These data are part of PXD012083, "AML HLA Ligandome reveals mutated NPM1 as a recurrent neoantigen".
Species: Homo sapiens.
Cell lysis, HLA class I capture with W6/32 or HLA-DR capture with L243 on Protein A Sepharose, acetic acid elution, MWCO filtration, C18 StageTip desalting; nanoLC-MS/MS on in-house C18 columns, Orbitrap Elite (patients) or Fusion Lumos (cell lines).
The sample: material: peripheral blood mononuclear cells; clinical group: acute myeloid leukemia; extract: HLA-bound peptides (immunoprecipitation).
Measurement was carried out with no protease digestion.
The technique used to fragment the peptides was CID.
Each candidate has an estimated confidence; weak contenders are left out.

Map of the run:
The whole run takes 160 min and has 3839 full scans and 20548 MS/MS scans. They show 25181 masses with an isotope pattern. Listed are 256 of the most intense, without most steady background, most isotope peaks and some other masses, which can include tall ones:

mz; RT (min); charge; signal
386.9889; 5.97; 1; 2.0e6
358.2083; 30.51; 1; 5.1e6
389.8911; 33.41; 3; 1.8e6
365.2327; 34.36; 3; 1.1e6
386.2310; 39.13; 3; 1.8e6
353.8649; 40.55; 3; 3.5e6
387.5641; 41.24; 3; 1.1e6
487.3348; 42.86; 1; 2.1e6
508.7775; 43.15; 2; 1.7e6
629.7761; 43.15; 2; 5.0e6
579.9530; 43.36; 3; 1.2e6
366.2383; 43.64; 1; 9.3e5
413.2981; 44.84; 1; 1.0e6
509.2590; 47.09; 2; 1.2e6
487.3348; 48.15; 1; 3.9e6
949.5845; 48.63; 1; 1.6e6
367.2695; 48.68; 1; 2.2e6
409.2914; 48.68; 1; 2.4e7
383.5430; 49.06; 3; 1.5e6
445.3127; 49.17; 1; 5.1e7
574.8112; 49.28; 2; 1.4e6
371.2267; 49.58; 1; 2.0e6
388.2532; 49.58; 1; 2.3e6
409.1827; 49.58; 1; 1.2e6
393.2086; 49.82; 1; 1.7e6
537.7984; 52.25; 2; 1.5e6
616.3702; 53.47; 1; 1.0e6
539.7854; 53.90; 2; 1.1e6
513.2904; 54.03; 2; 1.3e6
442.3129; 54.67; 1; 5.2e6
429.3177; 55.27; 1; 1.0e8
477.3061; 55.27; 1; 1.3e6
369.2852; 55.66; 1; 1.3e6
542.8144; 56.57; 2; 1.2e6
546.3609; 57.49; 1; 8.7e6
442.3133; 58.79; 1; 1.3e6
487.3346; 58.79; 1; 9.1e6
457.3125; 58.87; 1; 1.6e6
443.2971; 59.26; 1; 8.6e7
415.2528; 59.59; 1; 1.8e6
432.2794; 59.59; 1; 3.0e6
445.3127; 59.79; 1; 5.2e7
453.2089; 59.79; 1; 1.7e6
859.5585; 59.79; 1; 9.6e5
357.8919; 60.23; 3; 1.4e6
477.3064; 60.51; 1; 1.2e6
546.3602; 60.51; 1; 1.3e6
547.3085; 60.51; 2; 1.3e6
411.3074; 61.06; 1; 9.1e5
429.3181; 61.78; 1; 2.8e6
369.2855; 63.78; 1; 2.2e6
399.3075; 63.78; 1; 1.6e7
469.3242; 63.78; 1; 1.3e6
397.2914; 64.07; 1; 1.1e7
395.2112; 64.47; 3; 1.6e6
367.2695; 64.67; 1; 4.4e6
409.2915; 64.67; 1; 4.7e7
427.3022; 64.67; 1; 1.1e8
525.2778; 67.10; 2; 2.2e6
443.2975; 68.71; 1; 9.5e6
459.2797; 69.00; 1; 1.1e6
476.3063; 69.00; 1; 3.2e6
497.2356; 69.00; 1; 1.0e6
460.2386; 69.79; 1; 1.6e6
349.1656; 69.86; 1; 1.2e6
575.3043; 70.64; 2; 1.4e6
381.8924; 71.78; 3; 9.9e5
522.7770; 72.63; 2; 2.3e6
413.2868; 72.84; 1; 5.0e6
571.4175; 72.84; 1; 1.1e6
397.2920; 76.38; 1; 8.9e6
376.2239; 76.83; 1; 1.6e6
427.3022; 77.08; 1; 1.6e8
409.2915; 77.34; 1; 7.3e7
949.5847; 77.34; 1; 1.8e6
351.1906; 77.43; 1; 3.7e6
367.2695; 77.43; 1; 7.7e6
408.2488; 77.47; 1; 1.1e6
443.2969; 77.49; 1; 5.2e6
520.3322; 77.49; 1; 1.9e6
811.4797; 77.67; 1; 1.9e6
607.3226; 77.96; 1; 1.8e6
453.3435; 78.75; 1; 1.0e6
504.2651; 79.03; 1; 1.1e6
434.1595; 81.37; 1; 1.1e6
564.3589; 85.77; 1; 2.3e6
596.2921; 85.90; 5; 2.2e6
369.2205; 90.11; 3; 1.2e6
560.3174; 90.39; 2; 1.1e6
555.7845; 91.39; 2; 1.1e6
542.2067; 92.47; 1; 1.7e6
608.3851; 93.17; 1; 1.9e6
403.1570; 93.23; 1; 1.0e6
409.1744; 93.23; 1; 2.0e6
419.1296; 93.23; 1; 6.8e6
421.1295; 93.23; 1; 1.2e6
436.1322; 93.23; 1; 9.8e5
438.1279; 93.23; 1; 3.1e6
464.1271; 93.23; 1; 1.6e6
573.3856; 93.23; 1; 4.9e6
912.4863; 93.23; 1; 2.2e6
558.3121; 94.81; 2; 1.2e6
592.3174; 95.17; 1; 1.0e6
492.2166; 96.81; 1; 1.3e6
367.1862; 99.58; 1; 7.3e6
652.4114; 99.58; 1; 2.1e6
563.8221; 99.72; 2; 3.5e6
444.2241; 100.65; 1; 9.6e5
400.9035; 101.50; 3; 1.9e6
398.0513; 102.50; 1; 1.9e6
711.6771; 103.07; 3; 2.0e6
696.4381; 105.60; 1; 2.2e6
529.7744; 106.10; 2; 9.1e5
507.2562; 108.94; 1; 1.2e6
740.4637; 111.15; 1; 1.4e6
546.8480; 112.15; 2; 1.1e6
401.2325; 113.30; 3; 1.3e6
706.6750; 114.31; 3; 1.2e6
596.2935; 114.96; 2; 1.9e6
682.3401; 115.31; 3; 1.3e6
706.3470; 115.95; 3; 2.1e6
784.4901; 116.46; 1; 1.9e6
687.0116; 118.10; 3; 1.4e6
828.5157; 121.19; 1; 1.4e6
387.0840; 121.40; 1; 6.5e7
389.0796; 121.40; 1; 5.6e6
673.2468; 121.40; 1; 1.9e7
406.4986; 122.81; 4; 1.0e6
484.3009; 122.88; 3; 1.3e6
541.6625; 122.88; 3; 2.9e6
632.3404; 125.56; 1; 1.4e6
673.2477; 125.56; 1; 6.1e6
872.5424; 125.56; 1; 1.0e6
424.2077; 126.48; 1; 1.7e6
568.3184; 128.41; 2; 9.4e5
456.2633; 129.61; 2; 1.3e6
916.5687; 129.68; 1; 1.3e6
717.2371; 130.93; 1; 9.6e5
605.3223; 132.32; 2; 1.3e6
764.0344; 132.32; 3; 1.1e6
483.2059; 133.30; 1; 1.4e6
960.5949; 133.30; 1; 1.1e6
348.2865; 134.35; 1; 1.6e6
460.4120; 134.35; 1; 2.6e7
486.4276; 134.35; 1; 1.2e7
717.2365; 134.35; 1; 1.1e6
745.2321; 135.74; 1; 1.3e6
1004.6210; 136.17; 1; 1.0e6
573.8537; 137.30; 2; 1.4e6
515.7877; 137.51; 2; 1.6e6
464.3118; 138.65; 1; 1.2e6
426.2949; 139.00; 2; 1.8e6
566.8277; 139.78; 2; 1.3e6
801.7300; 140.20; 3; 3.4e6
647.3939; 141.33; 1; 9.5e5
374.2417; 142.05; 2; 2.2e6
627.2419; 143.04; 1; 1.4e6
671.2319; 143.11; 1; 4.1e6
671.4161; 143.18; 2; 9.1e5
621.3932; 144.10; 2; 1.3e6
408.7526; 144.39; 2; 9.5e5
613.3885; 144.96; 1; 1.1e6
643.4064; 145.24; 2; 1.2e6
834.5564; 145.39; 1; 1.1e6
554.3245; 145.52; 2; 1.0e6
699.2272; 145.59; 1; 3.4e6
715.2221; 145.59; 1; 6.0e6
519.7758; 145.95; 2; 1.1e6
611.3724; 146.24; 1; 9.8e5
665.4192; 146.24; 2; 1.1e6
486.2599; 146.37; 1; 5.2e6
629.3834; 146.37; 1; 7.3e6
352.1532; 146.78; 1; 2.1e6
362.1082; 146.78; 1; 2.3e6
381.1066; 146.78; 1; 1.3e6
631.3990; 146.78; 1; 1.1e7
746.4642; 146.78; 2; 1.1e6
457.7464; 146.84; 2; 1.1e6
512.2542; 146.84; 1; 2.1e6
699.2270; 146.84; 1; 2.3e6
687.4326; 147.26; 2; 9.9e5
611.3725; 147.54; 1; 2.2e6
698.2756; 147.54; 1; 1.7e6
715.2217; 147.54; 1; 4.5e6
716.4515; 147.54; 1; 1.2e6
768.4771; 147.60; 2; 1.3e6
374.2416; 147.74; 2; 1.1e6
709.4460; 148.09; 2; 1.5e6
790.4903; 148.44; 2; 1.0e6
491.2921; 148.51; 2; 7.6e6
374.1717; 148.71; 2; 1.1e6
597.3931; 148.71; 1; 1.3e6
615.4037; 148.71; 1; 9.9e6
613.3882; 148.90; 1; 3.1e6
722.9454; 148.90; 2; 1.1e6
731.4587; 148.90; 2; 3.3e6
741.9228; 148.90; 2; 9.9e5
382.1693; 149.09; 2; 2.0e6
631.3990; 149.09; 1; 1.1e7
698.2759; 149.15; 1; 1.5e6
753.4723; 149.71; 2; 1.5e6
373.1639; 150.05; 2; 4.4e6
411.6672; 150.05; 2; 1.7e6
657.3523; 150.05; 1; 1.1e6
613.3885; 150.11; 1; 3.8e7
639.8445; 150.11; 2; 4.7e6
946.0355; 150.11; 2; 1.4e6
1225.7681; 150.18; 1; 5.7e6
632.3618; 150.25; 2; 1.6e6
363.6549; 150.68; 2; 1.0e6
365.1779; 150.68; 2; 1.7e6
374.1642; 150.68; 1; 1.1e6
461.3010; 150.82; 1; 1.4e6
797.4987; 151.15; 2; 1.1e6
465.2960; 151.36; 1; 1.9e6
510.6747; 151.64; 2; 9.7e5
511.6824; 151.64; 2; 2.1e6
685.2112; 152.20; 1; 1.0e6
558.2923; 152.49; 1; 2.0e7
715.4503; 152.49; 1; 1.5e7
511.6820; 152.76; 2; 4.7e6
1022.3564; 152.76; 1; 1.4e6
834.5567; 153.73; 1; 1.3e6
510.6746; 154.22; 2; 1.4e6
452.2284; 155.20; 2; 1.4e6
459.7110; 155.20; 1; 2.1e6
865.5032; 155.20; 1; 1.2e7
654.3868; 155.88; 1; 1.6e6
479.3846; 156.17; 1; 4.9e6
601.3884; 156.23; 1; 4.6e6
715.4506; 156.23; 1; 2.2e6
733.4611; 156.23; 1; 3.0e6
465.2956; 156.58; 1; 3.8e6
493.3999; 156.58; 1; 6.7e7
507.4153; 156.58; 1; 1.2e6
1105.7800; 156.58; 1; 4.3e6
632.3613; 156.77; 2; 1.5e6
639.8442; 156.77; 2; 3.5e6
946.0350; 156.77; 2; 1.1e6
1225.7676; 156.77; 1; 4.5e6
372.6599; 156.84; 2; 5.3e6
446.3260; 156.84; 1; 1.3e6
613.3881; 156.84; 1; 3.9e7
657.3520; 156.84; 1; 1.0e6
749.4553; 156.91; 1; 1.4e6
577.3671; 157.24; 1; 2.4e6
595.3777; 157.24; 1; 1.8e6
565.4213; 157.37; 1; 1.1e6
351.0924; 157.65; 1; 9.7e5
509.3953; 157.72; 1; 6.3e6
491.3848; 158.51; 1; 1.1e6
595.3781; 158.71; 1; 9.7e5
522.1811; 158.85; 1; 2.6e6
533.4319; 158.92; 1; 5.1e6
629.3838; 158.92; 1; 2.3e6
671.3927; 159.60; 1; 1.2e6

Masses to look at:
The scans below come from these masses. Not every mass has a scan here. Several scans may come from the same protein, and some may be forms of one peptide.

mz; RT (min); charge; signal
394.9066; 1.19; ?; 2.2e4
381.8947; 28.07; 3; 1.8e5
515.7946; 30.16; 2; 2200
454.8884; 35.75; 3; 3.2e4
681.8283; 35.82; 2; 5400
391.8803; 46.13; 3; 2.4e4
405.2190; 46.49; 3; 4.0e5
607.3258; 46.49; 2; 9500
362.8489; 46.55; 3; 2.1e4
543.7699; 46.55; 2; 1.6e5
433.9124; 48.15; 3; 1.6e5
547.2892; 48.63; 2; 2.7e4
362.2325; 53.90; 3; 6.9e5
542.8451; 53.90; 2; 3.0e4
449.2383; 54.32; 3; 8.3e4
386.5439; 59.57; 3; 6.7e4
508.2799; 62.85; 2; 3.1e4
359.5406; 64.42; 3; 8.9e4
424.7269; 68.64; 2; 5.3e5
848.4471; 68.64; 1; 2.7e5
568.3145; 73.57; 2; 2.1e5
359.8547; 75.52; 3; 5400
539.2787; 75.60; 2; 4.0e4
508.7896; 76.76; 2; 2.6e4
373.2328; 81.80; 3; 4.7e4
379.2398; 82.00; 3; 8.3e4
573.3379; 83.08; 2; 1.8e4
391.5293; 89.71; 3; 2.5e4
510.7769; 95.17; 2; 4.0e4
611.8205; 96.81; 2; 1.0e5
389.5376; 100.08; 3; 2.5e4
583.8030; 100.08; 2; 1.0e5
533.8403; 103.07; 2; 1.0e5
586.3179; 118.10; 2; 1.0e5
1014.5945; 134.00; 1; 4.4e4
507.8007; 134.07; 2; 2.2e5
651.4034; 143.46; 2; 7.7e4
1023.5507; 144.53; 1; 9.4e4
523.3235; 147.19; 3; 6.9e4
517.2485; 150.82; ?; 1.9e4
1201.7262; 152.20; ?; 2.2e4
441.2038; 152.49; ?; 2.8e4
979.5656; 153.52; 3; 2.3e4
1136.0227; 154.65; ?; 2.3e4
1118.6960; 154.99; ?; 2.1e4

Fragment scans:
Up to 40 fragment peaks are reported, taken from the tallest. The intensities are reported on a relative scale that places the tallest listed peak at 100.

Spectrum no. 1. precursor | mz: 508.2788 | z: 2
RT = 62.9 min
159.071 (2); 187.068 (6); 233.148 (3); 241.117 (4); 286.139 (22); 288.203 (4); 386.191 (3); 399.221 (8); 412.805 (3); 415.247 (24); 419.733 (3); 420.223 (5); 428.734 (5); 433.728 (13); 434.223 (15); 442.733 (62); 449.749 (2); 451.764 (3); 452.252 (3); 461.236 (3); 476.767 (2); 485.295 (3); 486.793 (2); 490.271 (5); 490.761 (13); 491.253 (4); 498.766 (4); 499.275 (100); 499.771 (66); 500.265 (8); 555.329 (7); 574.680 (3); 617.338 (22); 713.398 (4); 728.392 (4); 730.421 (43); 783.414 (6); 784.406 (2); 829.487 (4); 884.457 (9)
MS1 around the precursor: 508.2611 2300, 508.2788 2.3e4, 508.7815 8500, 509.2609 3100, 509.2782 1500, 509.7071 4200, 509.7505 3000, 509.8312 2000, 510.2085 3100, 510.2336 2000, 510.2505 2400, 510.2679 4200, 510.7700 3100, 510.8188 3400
Labelled peaks: y(2) (233.148), y(4) (461.236), y(5) (617.338), y(6) (730.421), y(7) (829.487), y(7)²⁺ (415.247), b(2) (187.068), b(3) (286.139), b(4) (399.221), b(5) (555.329), b(7) (783.414), b(8) (884.457), b(8)²⁺ (442.733), y(6)-NH3 (713.398), b(8)-H2O²⁺ (433.728), b(8)-NH3²⁺ (434.223), precursor-H2O²⁺ (499.275), precursor-NH3²⁺ (499.771)
What it could be: {"DAVIRNNTL": "99%"}

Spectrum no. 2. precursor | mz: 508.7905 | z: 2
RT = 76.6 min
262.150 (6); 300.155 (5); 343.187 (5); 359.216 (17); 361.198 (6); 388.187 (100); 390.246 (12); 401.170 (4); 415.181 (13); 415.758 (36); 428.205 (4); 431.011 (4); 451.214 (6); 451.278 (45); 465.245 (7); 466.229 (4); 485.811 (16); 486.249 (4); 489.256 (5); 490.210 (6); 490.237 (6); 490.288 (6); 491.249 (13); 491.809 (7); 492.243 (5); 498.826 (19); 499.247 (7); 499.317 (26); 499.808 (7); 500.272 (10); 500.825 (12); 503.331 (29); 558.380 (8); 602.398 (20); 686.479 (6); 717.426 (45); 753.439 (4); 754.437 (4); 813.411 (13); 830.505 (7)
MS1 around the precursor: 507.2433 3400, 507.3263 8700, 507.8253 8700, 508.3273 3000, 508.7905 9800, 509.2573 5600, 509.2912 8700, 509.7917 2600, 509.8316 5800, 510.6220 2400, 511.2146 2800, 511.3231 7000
Labelled peaks: y(2) (262.150), y(3) (390.246), y(4) (503.331), y(5) (602.398), y(6) (717.426), y(6)²⁺ (359.216), y(7) (830.505), y(7)²⁺ (415.758), y(8)²⁺ (451.278), b(3) (300.155), b(4) (415.181), precursor-NH3²⁺ (500.272)
What it could be: {"DAIDVLKSR": "99%"}

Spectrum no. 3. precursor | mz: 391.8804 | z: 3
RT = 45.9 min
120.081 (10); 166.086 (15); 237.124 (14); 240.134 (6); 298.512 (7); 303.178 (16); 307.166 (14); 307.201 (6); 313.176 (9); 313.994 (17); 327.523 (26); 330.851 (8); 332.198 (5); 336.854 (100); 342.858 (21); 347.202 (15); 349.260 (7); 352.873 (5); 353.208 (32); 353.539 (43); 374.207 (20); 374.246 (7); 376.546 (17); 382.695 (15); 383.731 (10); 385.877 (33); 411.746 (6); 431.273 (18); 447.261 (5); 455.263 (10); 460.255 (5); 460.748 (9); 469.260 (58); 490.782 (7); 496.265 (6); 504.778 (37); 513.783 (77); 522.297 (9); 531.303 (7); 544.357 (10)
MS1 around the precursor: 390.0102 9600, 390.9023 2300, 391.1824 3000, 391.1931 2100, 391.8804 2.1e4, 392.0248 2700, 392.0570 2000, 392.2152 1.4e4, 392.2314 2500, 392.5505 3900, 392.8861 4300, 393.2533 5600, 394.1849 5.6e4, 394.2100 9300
Labelled peaks: y(1) (166.086), y(2) (237.124), y(8)³⁺ (353.539), b(7)²⁺ (469.260), b(8)²⁺ (504.778), b(7)-H2O²⁺ (460.255), b(7)-NH3²⁺ (460.748), b(8)-NH3²⁺ (496.265), precursor-H2O³⁺ (385.877), F immonium (120.081)
What it could be: {"DRFRKPHAF": "90%"}

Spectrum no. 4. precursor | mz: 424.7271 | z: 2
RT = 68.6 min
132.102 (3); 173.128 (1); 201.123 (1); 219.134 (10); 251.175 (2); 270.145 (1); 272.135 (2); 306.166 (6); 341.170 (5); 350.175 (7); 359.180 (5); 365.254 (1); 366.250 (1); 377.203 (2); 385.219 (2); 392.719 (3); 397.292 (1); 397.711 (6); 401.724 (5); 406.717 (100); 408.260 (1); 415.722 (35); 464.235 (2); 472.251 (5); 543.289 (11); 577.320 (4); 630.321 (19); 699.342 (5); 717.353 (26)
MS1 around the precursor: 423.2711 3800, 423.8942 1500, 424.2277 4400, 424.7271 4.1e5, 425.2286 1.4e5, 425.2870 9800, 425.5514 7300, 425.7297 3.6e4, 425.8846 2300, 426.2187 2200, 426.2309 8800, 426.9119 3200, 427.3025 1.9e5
Labelled peaks: y(1) (132.102), y(2) (219.134), y(3) (306.166), y(4) (377.203), y(5) (464.235), y(6) (577.320), b(2) (272.135), b(3) (385.219), b(4) (472.251), b(5) (543.289), b(6) (630.321), b(7) (717.353), b(7)²⁺ (359.180), y(2)-H2O (201.123), b(7)-H2O (699.342), b(7)-H2O²⁺ (350.175), precursor-H2O²⁺ (415.722)
What it could be: {"DRLSASSL": "99%"}

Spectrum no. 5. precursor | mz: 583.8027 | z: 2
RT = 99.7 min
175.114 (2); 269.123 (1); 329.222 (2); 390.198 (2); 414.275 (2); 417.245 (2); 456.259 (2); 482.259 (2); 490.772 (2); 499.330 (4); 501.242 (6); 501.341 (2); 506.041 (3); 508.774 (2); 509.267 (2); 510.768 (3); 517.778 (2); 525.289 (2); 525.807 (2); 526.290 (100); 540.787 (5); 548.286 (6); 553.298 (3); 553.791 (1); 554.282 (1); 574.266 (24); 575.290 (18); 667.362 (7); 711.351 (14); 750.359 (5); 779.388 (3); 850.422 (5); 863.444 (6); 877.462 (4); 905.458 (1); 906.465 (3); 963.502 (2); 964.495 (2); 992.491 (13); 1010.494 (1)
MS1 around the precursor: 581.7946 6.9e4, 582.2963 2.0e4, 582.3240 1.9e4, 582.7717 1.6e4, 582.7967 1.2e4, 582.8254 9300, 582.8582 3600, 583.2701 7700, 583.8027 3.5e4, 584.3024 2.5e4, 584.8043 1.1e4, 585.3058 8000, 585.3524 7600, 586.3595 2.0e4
Labelled peaks: y(3) (417.245), y(4) (548.286), y(5) (711.351), y(7)²⁺ (490.772), y(8)²⁺ (526.290), b(4) (456.259), b(6) (750.359), b(7) (863.444), b(8) (992.491), y(6)-NH3 (850.422), y(7)-NH3 (963.502), y(7)-NH3²⁺ (482.259), y(8)-NH3²⁺ (517.778), a(8) (964.495), precursor-NH3²⁺ (575.290)
What it could be: {"DALRYMIER": "99%"}

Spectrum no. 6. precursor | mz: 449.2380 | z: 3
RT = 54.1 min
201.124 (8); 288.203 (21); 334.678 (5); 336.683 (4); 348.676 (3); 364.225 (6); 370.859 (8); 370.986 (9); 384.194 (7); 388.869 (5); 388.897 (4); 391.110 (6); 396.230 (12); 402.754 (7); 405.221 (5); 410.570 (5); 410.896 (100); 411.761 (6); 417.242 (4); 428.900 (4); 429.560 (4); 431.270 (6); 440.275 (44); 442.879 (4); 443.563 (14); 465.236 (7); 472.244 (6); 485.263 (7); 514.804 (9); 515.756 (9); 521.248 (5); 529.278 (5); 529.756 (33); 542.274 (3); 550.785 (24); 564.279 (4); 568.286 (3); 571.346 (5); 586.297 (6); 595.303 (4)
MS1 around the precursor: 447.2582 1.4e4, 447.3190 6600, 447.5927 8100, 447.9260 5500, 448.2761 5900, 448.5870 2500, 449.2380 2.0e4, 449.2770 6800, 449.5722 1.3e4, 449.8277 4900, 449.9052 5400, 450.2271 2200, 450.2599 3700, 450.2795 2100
Labelled peaks: y(2) (288.203), y(3) (417.242), y(9)³⁺ (410.896), b(5)²⁺ (336.683), b(7)²⁺ (465.236), b(8)²⁺ (529.756), b(9)²⁺ (586.297), y(7)-NH3²⁺ (485.263), y(8)-NH3²⁺ (550.785), a(2) (201.124), precursor-NH3³⁺ (443.563)
What it could be: {"DLMRRQEELR": "90%"}

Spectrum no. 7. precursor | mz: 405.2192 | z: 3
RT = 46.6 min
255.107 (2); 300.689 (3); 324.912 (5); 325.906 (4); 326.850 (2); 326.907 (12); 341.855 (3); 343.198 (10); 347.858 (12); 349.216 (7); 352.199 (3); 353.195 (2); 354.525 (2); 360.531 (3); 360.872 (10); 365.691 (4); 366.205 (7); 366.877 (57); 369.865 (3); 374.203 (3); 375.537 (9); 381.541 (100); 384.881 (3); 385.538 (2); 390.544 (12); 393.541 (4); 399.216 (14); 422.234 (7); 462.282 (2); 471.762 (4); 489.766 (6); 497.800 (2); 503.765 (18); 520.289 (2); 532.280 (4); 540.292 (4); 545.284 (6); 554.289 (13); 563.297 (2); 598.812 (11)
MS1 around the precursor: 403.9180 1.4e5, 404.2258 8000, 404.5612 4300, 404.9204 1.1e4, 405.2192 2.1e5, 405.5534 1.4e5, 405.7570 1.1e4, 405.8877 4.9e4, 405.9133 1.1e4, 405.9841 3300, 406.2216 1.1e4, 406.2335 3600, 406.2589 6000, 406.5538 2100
Labelled peaks: y(7)²⁺ (471.762), y(8)³⁺ (366.877), b(5)²⁺ (374.203), b(2)-NH3 (255.107), b(5)-NH3²⁺ (365.691), b(6)-NH3²⁺ (422.234), b(7)-NH3²⁺ (503.765), b(8)-NH3²⁺ (554.289), precursor-H2O³⁺ (399.216)
What it could be: {"DRYRRIYTA": "90%"}

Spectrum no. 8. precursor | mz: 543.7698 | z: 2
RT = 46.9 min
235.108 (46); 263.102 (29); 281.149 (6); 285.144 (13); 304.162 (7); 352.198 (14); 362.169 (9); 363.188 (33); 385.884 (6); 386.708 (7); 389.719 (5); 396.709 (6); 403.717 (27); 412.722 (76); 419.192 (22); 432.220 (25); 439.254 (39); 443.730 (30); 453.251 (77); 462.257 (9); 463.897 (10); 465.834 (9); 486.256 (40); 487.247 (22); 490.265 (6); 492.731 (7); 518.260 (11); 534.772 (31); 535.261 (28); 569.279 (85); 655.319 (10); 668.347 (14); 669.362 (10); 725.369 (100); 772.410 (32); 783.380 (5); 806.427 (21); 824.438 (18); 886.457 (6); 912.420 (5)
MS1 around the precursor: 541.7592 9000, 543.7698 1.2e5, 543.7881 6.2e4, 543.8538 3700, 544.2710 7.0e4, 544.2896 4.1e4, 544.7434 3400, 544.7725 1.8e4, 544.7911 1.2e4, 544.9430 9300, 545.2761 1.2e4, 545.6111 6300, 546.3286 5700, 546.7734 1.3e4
Labelled peaks: y(2) (304.162), y(3) (432.220), y(4) (569.279), y(4)²⁺ (285.144), y(5) (668.347), y(6) (725.369), y(6)²⁺ (363.188), y(7) (824.438), y(7)²⁺ (412.722), y(8)²⁺ (486.256), b(2) (263.102), b(3) (362.169), b(4) (419.192), b(5) (518.260), b(6) (655.319), b(7) (783.380), b(8) (912.420), y(7)-H2O (806.427), y(7)-H2O²⁺ (403.717), a(2) (235.108), a(5) (490.265), precursor-NH3²⁺ (535.261)
What it could be: {"DFVGVHQER": "99%"}

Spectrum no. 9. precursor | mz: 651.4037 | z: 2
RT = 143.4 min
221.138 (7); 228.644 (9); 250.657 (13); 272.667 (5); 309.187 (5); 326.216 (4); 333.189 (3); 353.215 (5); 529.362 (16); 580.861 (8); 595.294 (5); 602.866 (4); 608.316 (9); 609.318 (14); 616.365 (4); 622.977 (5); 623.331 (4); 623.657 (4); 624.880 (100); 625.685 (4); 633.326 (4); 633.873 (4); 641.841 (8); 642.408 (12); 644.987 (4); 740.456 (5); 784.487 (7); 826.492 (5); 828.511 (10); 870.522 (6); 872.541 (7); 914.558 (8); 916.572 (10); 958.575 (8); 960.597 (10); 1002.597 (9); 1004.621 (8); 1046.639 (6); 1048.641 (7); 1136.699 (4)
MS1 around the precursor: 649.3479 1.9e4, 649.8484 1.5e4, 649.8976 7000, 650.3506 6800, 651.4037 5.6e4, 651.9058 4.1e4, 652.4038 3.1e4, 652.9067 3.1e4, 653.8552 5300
Labelled peaks: no ion series assigned
What it could be: unknown

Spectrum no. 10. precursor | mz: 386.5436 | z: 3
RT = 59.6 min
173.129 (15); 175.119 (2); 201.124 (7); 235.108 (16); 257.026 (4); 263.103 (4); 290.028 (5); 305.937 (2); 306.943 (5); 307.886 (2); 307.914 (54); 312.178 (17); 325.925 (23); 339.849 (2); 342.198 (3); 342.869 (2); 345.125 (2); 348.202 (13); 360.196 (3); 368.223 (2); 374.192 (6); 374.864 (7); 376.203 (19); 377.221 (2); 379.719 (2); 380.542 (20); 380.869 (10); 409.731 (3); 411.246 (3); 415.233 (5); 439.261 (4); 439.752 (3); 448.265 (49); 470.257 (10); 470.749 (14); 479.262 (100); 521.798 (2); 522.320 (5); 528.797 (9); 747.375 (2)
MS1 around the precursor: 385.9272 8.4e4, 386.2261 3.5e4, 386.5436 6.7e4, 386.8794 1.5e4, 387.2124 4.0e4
Labelled peaks: y(1) (175.119), y(2) (312.178), y(3) (411.246), y(7)²⁺ (448.265), y(8)²⁺ (521.798), y(8)³⁺ (348.202), b(2) (263.103), b(6) (747.375), b(6)²⁺ (374.192), y(7)-H2O²⁺ (439.261), y(7)-NH3²⁺ (439.752), a(2) (235.108), precursor-H2O³⁺ (380.542), precursor-NH3³⁺ (380.869)
What it could be: {"DFLRNTVHR": "99%"}

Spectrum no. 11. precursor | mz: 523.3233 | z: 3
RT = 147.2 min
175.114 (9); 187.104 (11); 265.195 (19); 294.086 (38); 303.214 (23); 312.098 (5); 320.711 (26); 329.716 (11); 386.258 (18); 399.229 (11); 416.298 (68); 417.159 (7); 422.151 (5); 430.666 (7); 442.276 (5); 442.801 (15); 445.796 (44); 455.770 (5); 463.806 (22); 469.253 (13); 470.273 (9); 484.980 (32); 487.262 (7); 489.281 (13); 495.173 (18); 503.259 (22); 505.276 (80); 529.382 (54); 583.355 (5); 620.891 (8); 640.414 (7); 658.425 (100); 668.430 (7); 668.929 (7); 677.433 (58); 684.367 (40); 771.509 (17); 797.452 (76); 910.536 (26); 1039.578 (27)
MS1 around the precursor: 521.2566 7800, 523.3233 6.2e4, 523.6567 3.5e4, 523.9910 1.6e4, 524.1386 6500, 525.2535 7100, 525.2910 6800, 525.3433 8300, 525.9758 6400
Labelled peaks: y(2) (303.214), y(3) (416.298), y(4) (529.382), y(4)²⁺ (265.195), y(5) (658.425), y(5)²⁺ (329.716), y(6) (771.509), y(6)²⁺ (386.258), y(7)²⁺ (442.801), y(10)²⁺ (620.891), y(11)²⁺ (677.433), y(12)³⁺ (484.980), b(6) (684.367), b(7) (797.452), b(7)²⁺ (399.229), b(8) (910.536), b(8)²⁺ (455.770), b(9) (1039.578), y(5)-H2O (640.414), y(5)-H2O²⁺ (320.711), y(11)-H2O²⁺ (668.430), int IRAE (470.273), y(11)-H2O²⁺ iso1 (668.929)
What it could be: {"DVIRAELLEIIKR": "99%"}

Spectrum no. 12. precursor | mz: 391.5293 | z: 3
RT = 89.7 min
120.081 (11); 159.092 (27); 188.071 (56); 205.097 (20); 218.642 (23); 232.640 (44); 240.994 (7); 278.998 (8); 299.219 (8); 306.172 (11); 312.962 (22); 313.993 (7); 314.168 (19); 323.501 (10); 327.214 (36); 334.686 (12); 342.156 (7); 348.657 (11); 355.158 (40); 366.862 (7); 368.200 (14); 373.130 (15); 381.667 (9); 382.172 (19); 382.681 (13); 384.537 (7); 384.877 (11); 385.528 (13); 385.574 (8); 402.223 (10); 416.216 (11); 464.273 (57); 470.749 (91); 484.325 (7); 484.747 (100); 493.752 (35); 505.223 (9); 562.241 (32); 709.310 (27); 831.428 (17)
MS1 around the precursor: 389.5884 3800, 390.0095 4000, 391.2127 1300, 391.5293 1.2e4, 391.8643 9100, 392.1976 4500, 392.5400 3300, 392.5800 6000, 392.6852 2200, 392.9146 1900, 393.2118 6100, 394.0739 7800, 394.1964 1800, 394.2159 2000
Labelled peaks: y(1) (205.097), y(2) (342.156), y(3) (505.223), y(4) (562.241), y(5) (709.310), y(5)²⁺ (355.158), b(3) (327.214), b(4) (464.273), b(4)²⁺ (232.640), b(5)²⁺ (306.172), b(6)²⁺ (334.686), b(7) (831.428), b(7)²⁺ (416.216), b(8)²⁺ (484.747), b(2)-NH3²⁺ (120.081), a(3) (299.219), precursor-H2O³⁺ (385.528), W immonium (159.092)
What it could be: {"RVAHFGYHW": "99%"}

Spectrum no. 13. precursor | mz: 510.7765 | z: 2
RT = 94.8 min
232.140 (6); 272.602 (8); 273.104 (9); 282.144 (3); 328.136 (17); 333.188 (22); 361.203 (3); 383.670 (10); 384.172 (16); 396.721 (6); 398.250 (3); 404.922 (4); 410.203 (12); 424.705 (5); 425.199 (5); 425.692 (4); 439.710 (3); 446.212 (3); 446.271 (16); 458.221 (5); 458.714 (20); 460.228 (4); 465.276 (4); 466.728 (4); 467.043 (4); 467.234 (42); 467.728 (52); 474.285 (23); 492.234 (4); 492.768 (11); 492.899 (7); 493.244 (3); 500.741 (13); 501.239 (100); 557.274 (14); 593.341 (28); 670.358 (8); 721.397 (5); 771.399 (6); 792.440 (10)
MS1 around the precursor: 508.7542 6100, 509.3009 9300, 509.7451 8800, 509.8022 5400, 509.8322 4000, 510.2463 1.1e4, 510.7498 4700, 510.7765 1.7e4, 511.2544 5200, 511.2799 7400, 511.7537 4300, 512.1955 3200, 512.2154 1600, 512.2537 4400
Labelled peaks: y(2) (232.140), y(3) (333.188), y(4) (446.271), y(5) (593.341), y(6) (721.397), y(6)²⁺ (361.203), y(7) (792.440), y(7)²⁺ (396.721), b(3)-H2O (282.144), b(4)-H2O (410.203), b(5)-H2O (557.274), b(6)-H2O (670.358), b(7)-H2O (771.399)
What it could be: {"EVAQFLTGR": "99%"}

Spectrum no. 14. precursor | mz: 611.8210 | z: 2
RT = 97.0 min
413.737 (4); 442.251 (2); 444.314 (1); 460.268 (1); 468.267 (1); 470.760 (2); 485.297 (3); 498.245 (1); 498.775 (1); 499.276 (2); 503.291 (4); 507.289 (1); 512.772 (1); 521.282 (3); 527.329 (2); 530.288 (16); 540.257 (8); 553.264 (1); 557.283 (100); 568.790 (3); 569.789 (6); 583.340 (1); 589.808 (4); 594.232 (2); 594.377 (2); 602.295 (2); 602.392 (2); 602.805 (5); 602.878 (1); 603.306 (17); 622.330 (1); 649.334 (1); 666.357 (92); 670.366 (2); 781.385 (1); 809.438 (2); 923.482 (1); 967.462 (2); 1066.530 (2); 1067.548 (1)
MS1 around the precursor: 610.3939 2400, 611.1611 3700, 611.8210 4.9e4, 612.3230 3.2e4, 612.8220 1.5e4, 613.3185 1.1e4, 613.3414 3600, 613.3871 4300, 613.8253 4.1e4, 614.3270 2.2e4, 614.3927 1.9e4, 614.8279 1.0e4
Labelled peaks: y(5) (666.357), y(6) (781.385), y(7) (967.462), y(8) (1066.530), b(3) (442.251), b(4) (557.283), b(5) (670.366), b(6)²⁺ (413.737), b(7)²⁺ (470.760), b(8)²⁺ (521.282), y(5)-NH3 (649.334), b(4)-NH3 (540.257), b(6)-NH3 (809.438), b(7)-NH3 (923.482), b(8)-NH3²⁺ (512.772), precursor-NH3²⁺ (603.306)
What it could be: {"RVWDIRNTY": "99%"}

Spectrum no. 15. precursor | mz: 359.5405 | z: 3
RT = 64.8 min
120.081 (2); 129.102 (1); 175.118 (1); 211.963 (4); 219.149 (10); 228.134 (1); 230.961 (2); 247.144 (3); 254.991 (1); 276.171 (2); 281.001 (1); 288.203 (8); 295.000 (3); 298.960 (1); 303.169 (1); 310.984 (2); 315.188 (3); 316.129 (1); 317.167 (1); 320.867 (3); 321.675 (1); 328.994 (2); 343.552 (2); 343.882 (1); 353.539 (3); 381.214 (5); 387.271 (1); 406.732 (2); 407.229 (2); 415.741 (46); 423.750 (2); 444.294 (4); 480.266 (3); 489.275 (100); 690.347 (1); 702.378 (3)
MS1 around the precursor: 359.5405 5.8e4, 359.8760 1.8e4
Labelled peaks: y(1) (175.118), y(2) (288.203), y(3) (387.271), y(4) (444.294), y(6) (702.378), y(7)²⁺ (415.741), y(8)²⁺ (489.275), b(2) (247.144), b(5)²⁺ (317.167), b(6) (690.347), y(7)-H2O²⁺ (406.732), y(7)-NH3²⁺ (407.229), y(8)-H2O²⁺ (480.266), a(2) (219.149), precursor-H2O³⁺ (353.539), int FK (276.171), F immonium (120.081)
What it could be: {"VFKEEGVLR": "99%"}

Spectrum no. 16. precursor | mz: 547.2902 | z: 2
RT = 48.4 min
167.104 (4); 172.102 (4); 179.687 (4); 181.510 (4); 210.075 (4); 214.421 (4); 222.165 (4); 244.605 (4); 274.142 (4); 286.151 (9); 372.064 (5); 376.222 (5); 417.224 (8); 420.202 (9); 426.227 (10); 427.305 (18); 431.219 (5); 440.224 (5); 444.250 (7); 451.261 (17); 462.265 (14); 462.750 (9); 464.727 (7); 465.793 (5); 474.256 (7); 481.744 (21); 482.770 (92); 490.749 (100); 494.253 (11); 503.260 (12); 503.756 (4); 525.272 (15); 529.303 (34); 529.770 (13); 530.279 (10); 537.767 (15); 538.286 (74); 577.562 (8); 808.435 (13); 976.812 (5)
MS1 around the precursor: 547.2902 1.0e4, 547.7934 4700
Labelled peaks: no ion series assigned
What it could be: unidentified

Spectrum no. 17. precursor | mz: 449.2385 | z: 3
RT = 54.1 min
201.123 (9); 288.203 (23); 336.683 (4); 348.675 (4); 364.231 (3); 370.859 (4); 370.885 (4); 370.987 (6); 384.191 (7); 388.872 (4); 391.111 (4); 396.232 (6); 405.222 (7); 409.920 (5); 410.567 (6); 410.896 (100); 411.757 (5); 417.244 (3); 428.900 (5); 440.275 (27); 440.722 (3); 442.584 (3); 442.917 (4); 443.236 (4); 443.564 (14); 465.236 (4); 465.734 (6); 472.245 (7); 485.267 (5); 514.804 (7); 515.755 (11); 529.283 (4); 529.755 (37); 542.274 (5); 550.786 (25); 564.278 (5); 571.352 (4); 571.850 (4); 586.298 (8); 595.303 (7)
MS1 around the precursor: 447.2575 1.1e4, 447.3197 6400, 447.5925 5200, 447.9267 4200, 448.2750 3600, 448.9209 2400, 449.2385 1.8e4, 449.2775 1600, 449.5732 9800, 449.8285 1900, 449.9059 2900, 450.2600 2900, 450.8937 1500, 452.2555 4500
Same precursor as scan 6 and at about the same time. Shared peaks include scan 6's b(5)²⁺, b(7)²⁺, b(8)²⁺, b(9)²⁺, y(2), y(3) and y(9)³⁺.
Labelled peaks: y(2) (288.203), y(3) (417.244), y(9)³⁺ (410.896), b(5)²⁺ (336.683), b(7)²⁺ (465.236), b(8)²⁺ (529.755), b(9)²⁺ (586.298), y(7)-NH3²⁺ (485.267), y(8)-NH3²⁺ (550.786), a(2) (201.123), precursor-H2O³⁺ (443.236), precursor-NH3³⁺ (443.564)
What it could be: {"DLMRRQEELR": "90%"}

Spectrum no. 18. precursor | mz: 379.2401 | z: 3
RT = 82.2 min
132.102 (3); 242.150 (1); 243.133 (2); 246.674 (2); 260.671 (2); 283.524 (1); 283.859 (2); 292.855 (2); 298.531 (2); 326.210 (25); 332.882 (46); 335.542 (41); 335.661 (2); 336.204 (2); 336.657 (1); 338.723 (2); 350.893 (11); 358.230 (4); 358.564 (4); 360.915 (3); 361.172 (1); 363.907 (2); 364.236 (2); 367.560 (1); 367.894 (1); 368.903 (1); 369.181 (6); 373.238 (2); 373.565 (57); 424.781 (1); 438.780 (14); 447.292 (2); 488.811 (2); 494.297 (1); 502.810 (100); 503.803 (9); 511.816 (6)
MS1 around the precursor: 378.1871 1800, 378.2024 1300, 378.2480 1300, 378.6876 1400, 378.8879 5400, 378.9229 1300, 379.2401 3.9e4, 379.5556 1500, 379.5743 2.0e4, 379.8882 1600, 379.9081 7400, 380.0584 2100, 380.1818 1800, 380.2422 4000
Labelled peaks: y(1) (132.102), y(8)²⁺ (511.816), b(4)²⁺ (260.671), b(5)²⁺ (338.723), b(7)²⁺ (438.780), b(8)²⁺ (502.810), y(2)-H2O (242.150), y(2)-NH3 (243.133), b(8)-NH3²⁺ (494.297), precursor-NH3³⁺ (373.565)
What it could be: {"LRLHRSLQL": "99%"}

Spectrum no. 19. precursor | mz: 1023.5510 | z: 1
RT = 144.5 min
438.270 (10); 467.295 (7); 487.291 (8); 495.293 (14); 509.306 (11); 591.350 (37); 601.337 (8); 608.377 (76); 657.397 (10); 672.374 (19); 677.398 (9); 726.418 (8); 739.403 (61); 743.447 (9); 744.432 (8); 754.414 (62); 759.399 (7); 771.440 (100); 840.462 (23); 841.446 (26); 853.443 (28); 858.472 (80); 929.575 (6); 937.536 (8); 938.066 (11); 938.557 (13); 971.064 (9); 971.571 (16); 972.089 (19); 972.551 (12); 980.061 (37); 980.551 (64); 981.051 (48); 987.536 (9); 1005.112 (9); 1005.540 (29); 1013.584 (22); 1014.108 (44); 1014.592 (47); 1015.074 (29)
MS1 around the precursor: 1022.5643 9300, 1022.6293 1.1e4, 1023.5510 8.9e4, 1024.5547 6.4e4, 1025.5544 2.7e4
Labelled peaks: y(6) (739.403), y(7) (853.443), b(5) (495.293), b(6) (608.377), b(7) (771.440), b(8) (858.472), b(6)-NH3 (591.350), b(7)-NH3 (754.414), b(8)-H2O (840.462), b(8)-NH3 (841.446), a(5) (467.295), a(7) (743.447), precursor-H2O (1005.540), int NPII (438.270), int PIIY (487.291)
What it could be: {"AVNPIIYSF": "98%"}

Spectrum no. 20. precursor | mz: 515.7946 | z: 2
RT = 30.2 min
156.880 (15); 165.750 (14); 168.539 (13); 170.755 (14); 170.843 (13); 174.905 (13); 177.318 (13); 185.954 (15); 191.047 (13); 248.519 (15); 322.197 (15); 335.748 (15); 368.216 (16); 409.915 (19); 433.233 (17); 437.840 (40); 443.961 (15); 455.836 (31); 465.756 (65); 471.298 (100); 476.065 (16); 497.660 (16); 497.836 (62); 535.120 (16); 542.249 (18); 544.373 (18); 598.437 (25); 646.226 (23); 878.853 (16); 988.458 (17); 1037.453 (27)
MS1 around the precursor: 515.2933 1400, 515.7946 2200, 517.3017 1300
Labelled peaks: no ion series assigned
What it could be: none found

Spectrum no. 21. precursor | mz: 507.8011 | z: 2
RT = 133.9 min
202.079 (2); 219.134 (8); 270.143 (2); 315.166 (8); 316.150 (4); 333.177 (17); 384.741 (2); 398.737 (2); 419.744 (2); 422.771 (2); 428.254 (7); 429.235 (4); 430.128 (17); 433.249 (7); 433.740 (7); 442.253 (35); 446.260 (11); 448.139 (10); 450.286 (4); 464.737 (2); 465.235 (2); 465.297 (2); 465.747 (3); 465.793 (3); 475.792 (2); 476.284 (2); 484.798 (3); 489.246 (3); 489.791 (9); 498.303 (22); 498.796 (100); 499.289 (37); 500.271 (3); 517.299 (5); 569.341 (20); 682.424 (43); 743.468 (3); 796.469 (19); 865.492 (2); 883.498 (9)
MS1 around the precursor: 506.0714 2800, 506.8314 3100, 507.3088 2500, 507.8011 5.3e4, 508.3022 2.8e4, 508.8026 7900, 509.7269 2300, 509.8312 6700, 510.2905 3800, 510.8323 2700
Labelled peaks: y(2) (219.134), y(3) (333.177), y(4) (446.260), y(5) (517.299), y(7) (743.468), y(8)²⁺ (450.286), b(4) (498.303), b(5) (569.341), b(6) (682.424), b(7) (796.469), b(7)²⁺ (398.737), b(8) (883.498), b(8)²⁺ (442.253), y(3)-H2O (315.166), y(3)-NH3 (316.150), y(4)-H2O (428.254), y(4)-NH3 (429.235), y(5)-NH3 (500.271), b(8)-H2O (865.492), b(8)-H2O²⁺ (433.249), b(8)-NH3²⁺ (433.740), precursor-H2O²⁺ (498.796), precursor-NH3²⁺ (499.289)
What it could be: {"DRLLALNSL": "99%"}

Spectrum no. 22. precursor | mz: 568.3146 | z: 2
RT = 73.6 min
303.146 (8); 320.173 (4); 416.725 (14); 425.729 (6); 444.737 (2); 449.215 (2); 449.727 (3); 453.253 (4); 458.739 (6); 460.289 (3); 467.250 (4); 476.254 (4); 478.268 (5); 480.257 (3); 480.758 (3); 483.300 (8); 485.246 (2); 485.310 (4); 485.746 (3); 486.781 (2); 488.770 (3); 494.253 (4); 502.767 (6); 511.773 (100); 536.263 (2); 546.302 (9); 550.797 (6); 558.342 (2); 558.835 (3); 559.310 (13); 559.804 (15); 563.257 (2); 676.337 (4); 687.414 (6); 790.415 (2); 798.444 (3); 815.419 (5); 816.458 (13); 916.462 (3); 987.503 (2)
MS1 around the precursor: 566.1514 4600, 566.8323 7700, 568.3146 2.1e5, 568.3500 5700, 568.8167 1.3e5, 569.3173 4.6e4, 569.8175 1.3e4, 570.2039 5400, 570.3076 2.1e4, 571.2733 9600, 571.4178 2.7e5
Labelled peaks: y(4) (460.289), y(8) (816.458), y(9)²⁺ (486.781), b(2) (320.173), b(6) (676.337), y(8)-H2O (798.444), y(9)-NH3²⁺ (478.268), b(2)-NH3 (303.146), precursor-H2O²⁺ (559.310), precursor-NH3²⁺ (559.804)
What it could be: {"YRTTPGTLAR": "70%"}

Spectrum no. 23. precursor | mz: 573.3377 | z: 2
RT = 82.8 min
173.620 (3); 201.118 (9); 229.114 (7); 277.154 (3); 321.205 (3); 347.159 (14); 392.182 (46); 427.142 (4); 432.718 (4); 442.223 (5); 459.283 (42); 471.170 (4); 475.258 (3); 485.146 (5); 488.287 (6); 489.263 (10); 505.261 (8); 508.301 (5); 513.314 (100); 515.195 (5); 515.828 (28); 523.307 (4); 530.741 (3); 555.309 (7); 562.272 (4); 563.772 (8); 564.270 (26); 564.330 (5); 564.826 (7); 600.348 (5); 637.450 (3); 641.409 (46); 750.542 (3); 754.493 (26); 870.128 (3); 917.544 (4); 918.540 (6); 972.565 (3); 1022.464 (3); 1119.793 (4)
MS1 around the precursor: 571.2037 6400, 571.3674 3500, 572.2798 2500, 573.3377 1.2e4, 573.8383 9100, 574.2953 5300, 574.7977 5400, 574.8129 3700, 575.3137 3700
Labelled peaks: y(4) (513.314), y(5) (641.409), y(5)²⁺ (321.205), y(6) (754.493), y(7) (917.544), y(7)²⁺ (459.283), y(8)²⁺ (515.828), b(2) (229.114), b(3) (392.182), b(4) (505.261), precursor-H2O²⁺ (564.330), precursor-NH3²⁺ (564.826), int LY (277.154)
What it could be: {"DLYLKPIQR": "99%"}

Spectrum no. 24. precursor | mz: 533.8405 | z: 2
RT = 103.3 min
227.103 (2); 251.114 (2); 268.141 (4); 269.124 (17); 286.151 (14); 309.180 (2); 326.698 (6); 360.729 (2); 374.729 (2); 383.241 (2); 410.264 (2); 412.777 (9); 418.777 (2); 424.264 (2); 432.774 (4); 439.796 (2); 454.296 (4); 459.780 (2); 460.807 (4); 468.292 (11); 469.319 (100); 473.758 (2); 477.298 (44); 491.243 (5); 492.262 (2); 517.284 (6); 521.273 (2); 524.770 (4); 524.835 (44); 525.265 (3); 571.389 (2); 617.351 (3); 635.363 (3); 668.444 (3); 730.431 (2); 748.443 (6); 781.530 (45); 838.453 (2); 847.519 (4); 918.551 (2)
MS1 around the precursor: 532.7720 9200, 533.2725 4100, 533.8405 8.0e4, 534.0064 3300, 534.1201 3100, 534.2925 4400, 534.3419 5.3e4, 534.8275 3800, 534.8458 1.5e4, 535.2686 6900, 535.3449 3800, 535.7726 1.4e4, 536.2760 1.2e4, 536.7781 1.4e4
Labelled peaks: y(5) (571.389), y(7) (781.530), y(8)²⁺ (469.319), b(2) (286.151), b(5)²⁺ (326.698), b(6)²⁺ (383.241), b(7)²⁺ (432.774), b(8)²⁺ (468.292), y(8)-NH3²⁺ (460.807), b(2)-H2O (268.141), b(2)-NH3 (269.124), b(5)-NH3 (635.363), b(6)-NH3 (748.443), b(6)-NH3²⁺ (374.729), b(7)-NH3 (847.519), b(7)-NH3²⁺ (424.264), b(8)-NH3 (918.551), b(8)-NH3²⁺ (459.780), precursor-H2O²⁺ (524.835)
What it could be: {"ERPIRIVAL": "99%"}

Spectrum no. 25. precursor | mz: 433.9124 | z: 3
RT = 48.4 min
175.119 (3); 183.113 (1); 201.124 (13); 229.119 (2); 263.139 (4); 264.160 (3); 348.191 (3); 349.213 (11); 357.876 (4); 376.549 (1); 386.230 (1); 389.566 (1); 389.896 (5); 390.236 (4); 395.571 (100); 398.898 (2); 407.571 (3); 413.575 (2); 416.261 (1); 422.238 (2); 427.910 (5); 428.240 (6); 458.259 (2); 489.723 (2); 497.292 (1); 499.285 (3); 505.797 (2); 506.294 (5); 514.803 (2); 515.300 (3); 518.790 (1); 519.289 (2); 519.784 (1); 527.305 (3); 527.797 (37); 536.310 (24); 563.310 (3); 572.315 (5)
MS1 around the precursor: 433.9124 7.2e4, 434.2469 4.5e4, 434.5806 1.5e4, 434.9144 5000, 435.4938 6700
Labelled peaks: y(1) (175.119), y(6)²⁺ (386.230), y(9)²⁺ (536.310), y(9)³⁺ (357.876), y(10)³⁺ (395.571), b(2) (229.119), b(10)²⁺ (563.310), y(8)-NH3²⁺ (499.285), y(9)-H2O²⁺ (527.305), y(9)-NH3²⁺ (527.797), a(2) (201.124), precursor-H2O³⁺ (427.910), precursor-NH3³⁺ (428.240)
What it could be: {"DLGSRLQAQRR": "55%", "RDLGSRLQAQR": "35%"}
More than one peptide fits the precursor and some of the fragments.

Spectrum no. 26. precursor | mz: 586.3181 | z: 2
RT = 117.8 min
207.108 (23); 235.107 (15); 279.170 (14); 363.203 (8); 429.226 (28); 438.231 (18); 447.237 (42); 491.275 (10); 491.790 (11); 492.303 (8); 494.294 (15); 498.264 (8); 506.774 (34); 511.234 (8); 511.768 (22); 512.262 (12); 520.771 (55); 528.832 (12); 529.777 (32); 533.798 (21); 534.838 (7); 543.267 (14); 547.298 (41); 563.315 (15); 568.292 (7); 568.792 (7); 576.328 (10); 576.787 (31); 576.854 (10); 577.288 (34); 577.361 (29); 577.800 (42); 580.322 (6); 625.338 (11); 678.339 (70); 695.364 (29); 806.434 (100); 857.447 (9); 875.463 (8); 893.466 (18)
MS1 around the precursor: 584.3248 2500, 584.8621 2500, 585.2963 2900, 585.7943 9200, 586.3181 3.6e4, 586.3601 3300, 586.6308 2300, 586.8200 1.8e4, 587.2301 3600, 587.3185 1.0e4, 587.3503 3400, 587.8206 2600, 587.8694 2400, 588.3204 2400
Labelled peaks: y(2) (279.170), y(4) (494.294), y(5) (625.338), b(4) (547.298), b(5) (678.339), b(6) (806.434), b(7) (893.466), b(7)²⁺ (447.237), b(8)²⁺ (520.771), b(7)-H2O (875.463), b(7)-H2O²⁺ (438.231), b(8)-H2O²⁺ (511.768), b(8)-NH3²⁺ (512.262), precursor-NH3²⁺ (577.800), int SF (235.107), int KSF (363.203)
What it could be: {"NRYIMKSFL": "99%"}

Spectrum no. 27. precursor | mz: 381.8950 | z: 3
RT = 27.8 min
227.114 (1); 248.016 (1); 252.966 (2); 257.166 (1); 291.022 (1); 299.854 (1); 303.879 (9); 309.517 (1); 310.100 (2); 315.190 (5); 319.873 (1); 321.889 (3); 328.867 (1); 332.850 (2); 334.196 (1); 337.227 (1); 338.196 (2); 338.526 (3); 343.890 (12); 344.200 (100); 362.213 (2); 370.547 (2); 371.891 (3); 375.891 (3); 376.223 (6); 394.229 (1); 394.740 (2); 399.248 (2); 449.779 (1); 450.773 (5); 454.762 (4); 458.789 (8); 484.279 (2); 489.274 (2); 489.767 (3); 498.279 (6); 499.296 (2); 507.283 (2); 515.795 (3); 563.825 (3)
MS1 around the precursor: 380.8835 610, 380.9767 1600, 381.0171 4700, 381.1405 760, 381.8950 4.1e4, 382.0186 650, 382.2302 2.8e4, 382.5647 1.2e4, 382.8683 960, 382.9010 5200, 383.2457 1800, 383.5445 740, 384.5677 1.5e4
Labelled peaks: y(6)²⁺ (394.229), y(7)²⁺ (450.773), b(4)²⁺ (257.166), b(6)²⁺ (399.248), b(2)-NH3 (227.114), b(7)-NH3²⁺ (454.762), b(8)-NH3²⁺ (498.279), precursor-H2O³⁺ (375.891), precursor-NH3³⁺ (376.223)
What it could be: {"SRLRQRQSL": "90%"}

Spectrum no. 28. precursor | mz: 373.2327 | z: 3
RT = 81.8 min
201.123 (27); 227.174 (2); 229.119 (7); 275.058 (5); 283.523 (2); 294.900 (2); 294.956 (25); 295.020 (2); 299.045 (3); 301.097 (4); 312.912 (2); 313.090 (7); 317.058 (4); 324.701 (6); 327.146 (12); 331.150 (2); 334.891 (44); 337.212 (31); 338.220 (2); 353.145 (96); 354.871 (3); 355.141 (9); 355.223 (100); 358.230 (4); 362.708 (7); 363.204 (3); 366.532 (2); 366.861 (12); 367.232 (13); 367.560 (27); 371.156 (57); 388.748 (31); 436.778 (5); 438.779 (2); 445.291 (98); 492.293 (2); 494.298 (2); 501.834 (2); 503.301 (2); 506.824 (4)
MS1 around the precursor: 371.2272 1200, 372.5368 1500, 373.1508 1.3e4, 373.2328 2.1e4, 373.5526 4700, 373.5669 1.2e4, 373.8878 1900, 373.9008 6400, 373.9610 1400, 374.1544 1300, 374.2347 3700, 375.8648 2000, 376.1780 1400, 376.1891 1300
Labelled peaks: y(4) (492.293), y(5)²⁺ (324.701), y(6)²⁺ (388.748), y(7)²⁺ (445.291), y(8)²⁺ (501.834), y(8)³⁺ (334.891), b(2) (229.119), y(7)-NH3²⁺ (436.778), a(2) (201.123), precursor-H2O³⁺ (367.232), precursor-NH3³⁺ (367.560)
What it could be: {"DLLKRAFVR": "99%"}

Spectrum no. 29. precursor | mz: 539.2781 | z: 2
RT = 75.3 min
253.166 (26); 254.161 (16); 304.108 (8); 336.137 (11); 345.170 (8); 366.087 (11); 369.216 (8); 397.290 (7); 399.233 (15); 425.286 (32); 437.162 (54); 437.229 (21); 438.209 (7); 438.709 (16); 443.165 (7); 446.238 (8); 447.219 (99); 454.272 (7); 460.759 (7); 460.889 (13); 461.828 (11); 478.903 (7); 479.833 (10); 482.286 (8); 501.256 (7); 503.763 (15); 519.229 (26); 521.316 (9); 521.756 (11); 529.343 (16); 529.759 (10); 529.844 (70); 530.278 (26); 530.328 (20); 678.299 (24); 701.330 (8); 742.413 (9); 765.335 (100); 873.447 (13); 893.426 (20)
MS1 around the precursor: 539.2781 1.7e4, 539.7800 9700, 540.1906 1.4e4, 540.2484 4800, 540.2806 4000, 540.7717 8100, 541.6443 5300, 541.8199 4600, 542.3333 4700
Labelled peaks: y(2) (336.137), y(5) (678.299), y(6) (765.335), y(7) (893.426), y(7)²⁺ (447.219), y(8)²⁺ (503.763), b(7) (742.413), b(8) (873.447), b(8)²⁺ (437.229), y(7)-H2O²⁺ (438.209), y(7)-NH3²⁺ (438.709), b(5)-NH3 (454.272), precursor-H2O²⁺ (530.278)
What it could be: {"ALKSARDMW": "99%"}

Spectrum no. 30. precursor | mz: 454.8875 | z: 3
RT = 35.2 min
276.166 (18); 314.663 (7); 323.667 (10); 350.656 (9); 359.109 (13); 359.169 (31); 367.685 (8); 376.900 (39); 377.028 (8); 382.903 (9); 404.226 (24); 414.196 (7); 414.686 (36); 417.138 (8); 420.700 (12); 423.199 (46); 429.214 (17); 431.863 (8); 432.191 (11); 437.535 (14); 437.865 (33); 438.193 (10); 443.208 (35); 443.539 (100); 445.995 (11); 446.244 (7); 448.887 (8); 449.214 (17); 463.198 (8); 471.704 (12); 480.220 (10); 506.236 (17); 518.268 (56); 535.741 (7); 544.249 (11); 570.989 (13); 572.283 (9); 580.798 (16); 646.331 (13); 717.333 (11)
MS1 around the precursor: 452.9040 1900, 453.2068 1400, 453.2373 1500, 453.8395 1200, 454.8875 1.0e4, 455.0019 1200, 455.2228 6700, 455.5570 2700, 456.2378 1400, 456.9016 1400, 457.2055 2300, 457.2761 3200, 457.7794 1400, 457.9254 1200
Labelled peaks: y(2) (276.166), y(3) (404.226), y(4) (518.268), y(5) (646.331), y(5)²⁺ (323.667), y(7)²⁺ (429.214), y(9)²⁺ (580.798), b(3) (359.169), b(4) (506.236), b(6) (717.333), b(7)²⁺ (423.199), b(8)²⁺ (480.220), b(9)²⁺ (544.249), y(5)-H2O²⁺ (314.663), y(7)-NH3²⁺ (420.700), y(9)-NH3²⁺ (572.283), b(6)-NH3²⁺ (350.656), b(7)-H2O²⁺ (414.196), b(7)-NH3²⁺ (414.686), b(8)-NH3²⁺ (471.704), b(9)-NH3²⁺ (535.741), precursor-H2O³⁺ (448.887), precursor-NH3³⁺ (449.214)
What it could be: {"DSRFPNQNQTR": "99%"}

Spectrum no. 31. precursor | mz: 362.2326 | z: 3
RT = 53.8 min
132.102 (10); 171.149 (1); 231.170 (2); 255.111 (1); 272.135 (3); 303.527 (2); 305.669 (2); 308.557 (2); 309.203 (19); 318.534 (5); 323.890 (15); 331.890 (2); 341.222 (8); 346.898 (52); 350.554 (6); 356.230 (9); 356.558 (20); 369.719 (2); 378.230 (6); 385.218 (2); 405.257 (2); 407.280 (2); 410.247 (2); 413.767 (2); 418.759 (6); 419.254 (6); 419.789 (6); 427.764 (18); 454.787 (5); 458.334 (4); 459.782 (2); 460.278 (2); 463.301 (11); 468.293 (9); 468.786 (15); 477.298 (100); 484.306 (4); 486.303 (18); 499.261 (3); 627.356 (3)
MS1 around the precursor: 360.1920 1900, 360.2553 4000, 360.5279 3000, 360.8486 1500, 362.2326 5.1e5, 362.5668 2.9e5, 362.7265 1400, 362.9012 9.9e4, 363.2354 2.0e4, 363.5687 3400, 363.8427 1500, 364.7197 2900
Labelled peaks: y(1) (132.102), y(2) (231.170), y(4) (458.334), y(7)²⁺ (407.280), y(8)³⁺ (323.890), b(2) (272.135), b(3) (385.218), b(4) (499.261), b(5) (627.356), b(6)²⁺ (378.230), b(7)²⁺ (427.764), b(8)²⁺ (477.298), b(2)-NH3 (255.111), b(5)-NH3²⁺ (305.669), b(6)-NH3²⁺ (369.719), b(7)-H2O²⁺ (418.759), b(7)-NH3²⁺ (419.254), b(8)-H2O²⁺ (468.293), b(8)-NH3²⁺ (468.786), precursor-H2O³⁺ (356.230), precursor-NH3³⁺ (356.558)
What it could be: {"DRLNKKVVL": "99%"}

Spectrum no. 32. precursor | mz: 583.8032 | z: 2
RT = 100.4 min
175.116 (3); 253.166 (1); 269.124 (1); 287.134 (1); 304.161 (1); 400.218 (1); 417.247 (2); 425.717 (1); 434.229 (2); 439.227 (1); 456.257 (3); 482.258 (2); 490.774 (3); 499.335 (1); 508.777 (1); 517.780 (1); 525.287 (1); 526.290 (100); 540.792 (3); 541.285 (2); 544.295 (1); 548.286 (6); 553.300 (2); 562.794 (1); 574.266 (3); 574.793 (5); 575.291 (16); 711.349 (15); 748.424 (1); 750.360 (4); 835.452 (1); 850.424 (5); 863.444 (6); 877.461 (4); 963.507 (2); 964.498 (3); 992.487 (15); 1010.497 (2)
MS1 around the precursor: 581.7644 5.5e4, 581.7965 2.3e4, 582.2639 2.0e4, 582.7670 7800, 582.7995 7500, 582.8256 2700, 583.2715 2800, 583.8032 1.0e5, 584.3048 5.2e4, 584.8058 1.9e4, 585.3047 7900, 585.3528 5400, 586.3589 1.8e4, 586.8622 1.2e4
Same precursor as scan 5. Shared peaks include scan 5's b(6), b(7), b(8), y(3), y(4), y(5), y(7)²⁺ and y(8)²⁺.
Labelled peaks: y(2) (304.161), y(3) (417.247), y(4) (548.286), y(5) (711.349), y(6)²⁺ (434.229), y(7)²⁺ (490.774), y(8)²⁺ (526.290), b(4) (456.257), b(6) (750.360), b(7) (863.444), b(8) (992.487), y(2)-NH3 (287.134), y(3)-NH3 (400.218), y(6)-NH3 (850.424), y(6)-NH3²⁺ (425.717), y(7)-NH3 (963.507), y(7)-NH3²⁺ (482.258), y(8)-NH3²⁺ (517.780), b(4)-NH3 (439.227), a(7) (835.452), a(8) (964.498), precursor-H2O²⁺ (574.793), precursor-NH3²⁺ (575.291)
What it could be: {"DALRYMIER": "99%"}

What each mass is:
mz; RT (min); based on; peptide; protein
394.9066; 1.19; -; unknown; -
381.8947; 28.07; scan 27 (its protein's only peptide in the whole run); SRLRQRQSL; DPEP2 (rests on one peptide)
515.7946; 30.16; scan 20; unknown; -
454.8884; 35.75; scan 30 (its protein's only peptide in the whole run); DSRFPNQNQTR; COX6B1 (rests on one peptide)
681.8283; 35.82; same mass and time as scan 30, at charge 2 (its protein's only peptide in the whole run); DSRFPNQNQTR; COX6B1 (rests on one peptide)
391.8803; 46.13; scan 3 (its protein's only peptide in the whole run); DRFRKPHAF; RFX7 (rests on one peptide)
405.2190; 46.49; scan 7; DRYRRIYTA; MYCBP2
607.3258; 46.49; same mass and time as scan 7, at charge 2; DRYRRIYTA; MYCBP2
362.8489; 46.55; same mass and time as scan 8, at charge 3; DFVGVHQER; NUP188
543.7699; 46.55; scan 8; DFVGVHQER; NUP188
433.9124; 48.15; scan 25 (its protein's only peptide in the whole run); DLGSRLQAQRR (uncertain); DDRGK1, if the peptide is right (rests on one peptide)
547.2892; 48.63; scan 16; unknown; -
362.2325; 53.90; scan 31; DRLNKKVVL; SNRNP200
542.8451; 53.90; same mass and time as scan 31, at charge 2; DRLNKKVVL; SNRNP200
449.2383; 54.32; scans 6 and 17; DLMRRQEELR; SFPQ (or a close relative)
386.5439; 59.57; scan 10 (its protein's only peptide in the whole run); DFLRNTVHR; RPUSD2 (rests on one peptide)
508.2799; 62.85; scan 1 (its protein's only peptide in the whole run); DAVIRNNTL; ATP2C1 (rests on one peptide)
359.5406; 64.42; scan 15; VFKEEGVLR; DDOST
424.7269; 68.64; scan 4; DRLSASSL; HNRNPU
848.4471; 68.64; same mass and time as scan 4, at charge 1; DRLSASSL; HNRNPU
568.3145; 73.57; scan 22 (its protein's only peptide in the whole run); YRTTPGTLAR (uncertain); CPSF2, if the peptide is right (rests on one peptide)
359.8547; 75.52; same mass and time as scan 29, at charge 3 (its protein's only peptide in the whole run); ALKSARDMW; COLGALT1 (rests on one peptide)
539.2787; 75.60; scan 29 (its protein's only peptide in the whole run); ALKSARDMW; COLGALT1 (rests on one peptide)
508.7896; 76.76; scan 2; DAIDVLKSR; PRKDC
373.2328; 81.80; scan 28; DLLKRAFVR; PRKDC
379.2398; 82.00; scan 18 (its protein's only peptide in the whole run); LRLHRSLQL; IER2 (rests on one peptide)
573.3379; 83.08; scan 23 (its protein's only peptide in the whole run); DLYLKPIQR; EEF2 (rests on one peptide)
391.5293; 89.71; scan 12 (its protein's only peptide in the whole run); RVAHFGYHW; NDUFA1 (rests on one peptide)
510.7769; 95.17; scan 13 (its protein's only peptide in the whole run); EVAQFLTGR; DESI1 (rests on one peptide)
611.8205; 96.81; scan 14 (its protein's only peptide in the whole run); RVWDIRNTY; TAF5L (rests on one peptide)
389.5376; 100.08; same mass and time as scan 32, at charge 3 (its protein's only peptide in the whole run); DALRYMIER; KDM5B (rests on one peptide)
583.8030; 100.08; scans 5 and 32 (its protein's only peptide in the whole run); DALRYMIER; KDM5B (rests on one peptide)
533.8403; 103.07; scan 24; ERPIRIVAL; SNRNP200
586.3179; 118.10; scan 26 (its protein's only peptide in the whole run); NRYIMKSFL; PPP4R3A (rests on one peptide)
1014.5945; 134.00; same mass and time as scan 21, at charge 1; DRLLALNSL; PRKDC
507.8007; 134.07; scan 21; DRLLALNSL; PRKDC
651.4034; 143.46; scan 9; unknown; -
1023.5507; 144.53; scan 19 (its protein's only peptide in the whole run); AVNPIIYSF; S1PR4 (rests on one peptide)
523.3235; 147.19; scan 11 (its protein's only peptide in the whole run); DVIRAELLEIIKR; DHX32 (rests on one peptide)
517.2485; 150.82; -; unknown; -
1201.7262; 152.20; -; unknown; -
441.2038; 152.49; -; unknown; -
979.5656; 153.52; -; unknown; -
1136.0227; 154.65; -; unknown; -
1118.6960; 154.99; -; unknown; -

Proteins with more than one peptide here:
- Scans 2, 21 and 28: 3 peptides of DNA-dependent protein kinase catalytic subunit (PRKDC, P78527). These scans cover residues 1846-1854, 2537-2545 and 3881-3889 of its 4128 residues.
- Scans 24 and 31: 2 peptides of U5 small nuclear ribonucleoprotein 200 kDa helicase (SNRNP200, O75643). These scans cover residues 1399-1407 and 1482-1490 of its 2136 residues.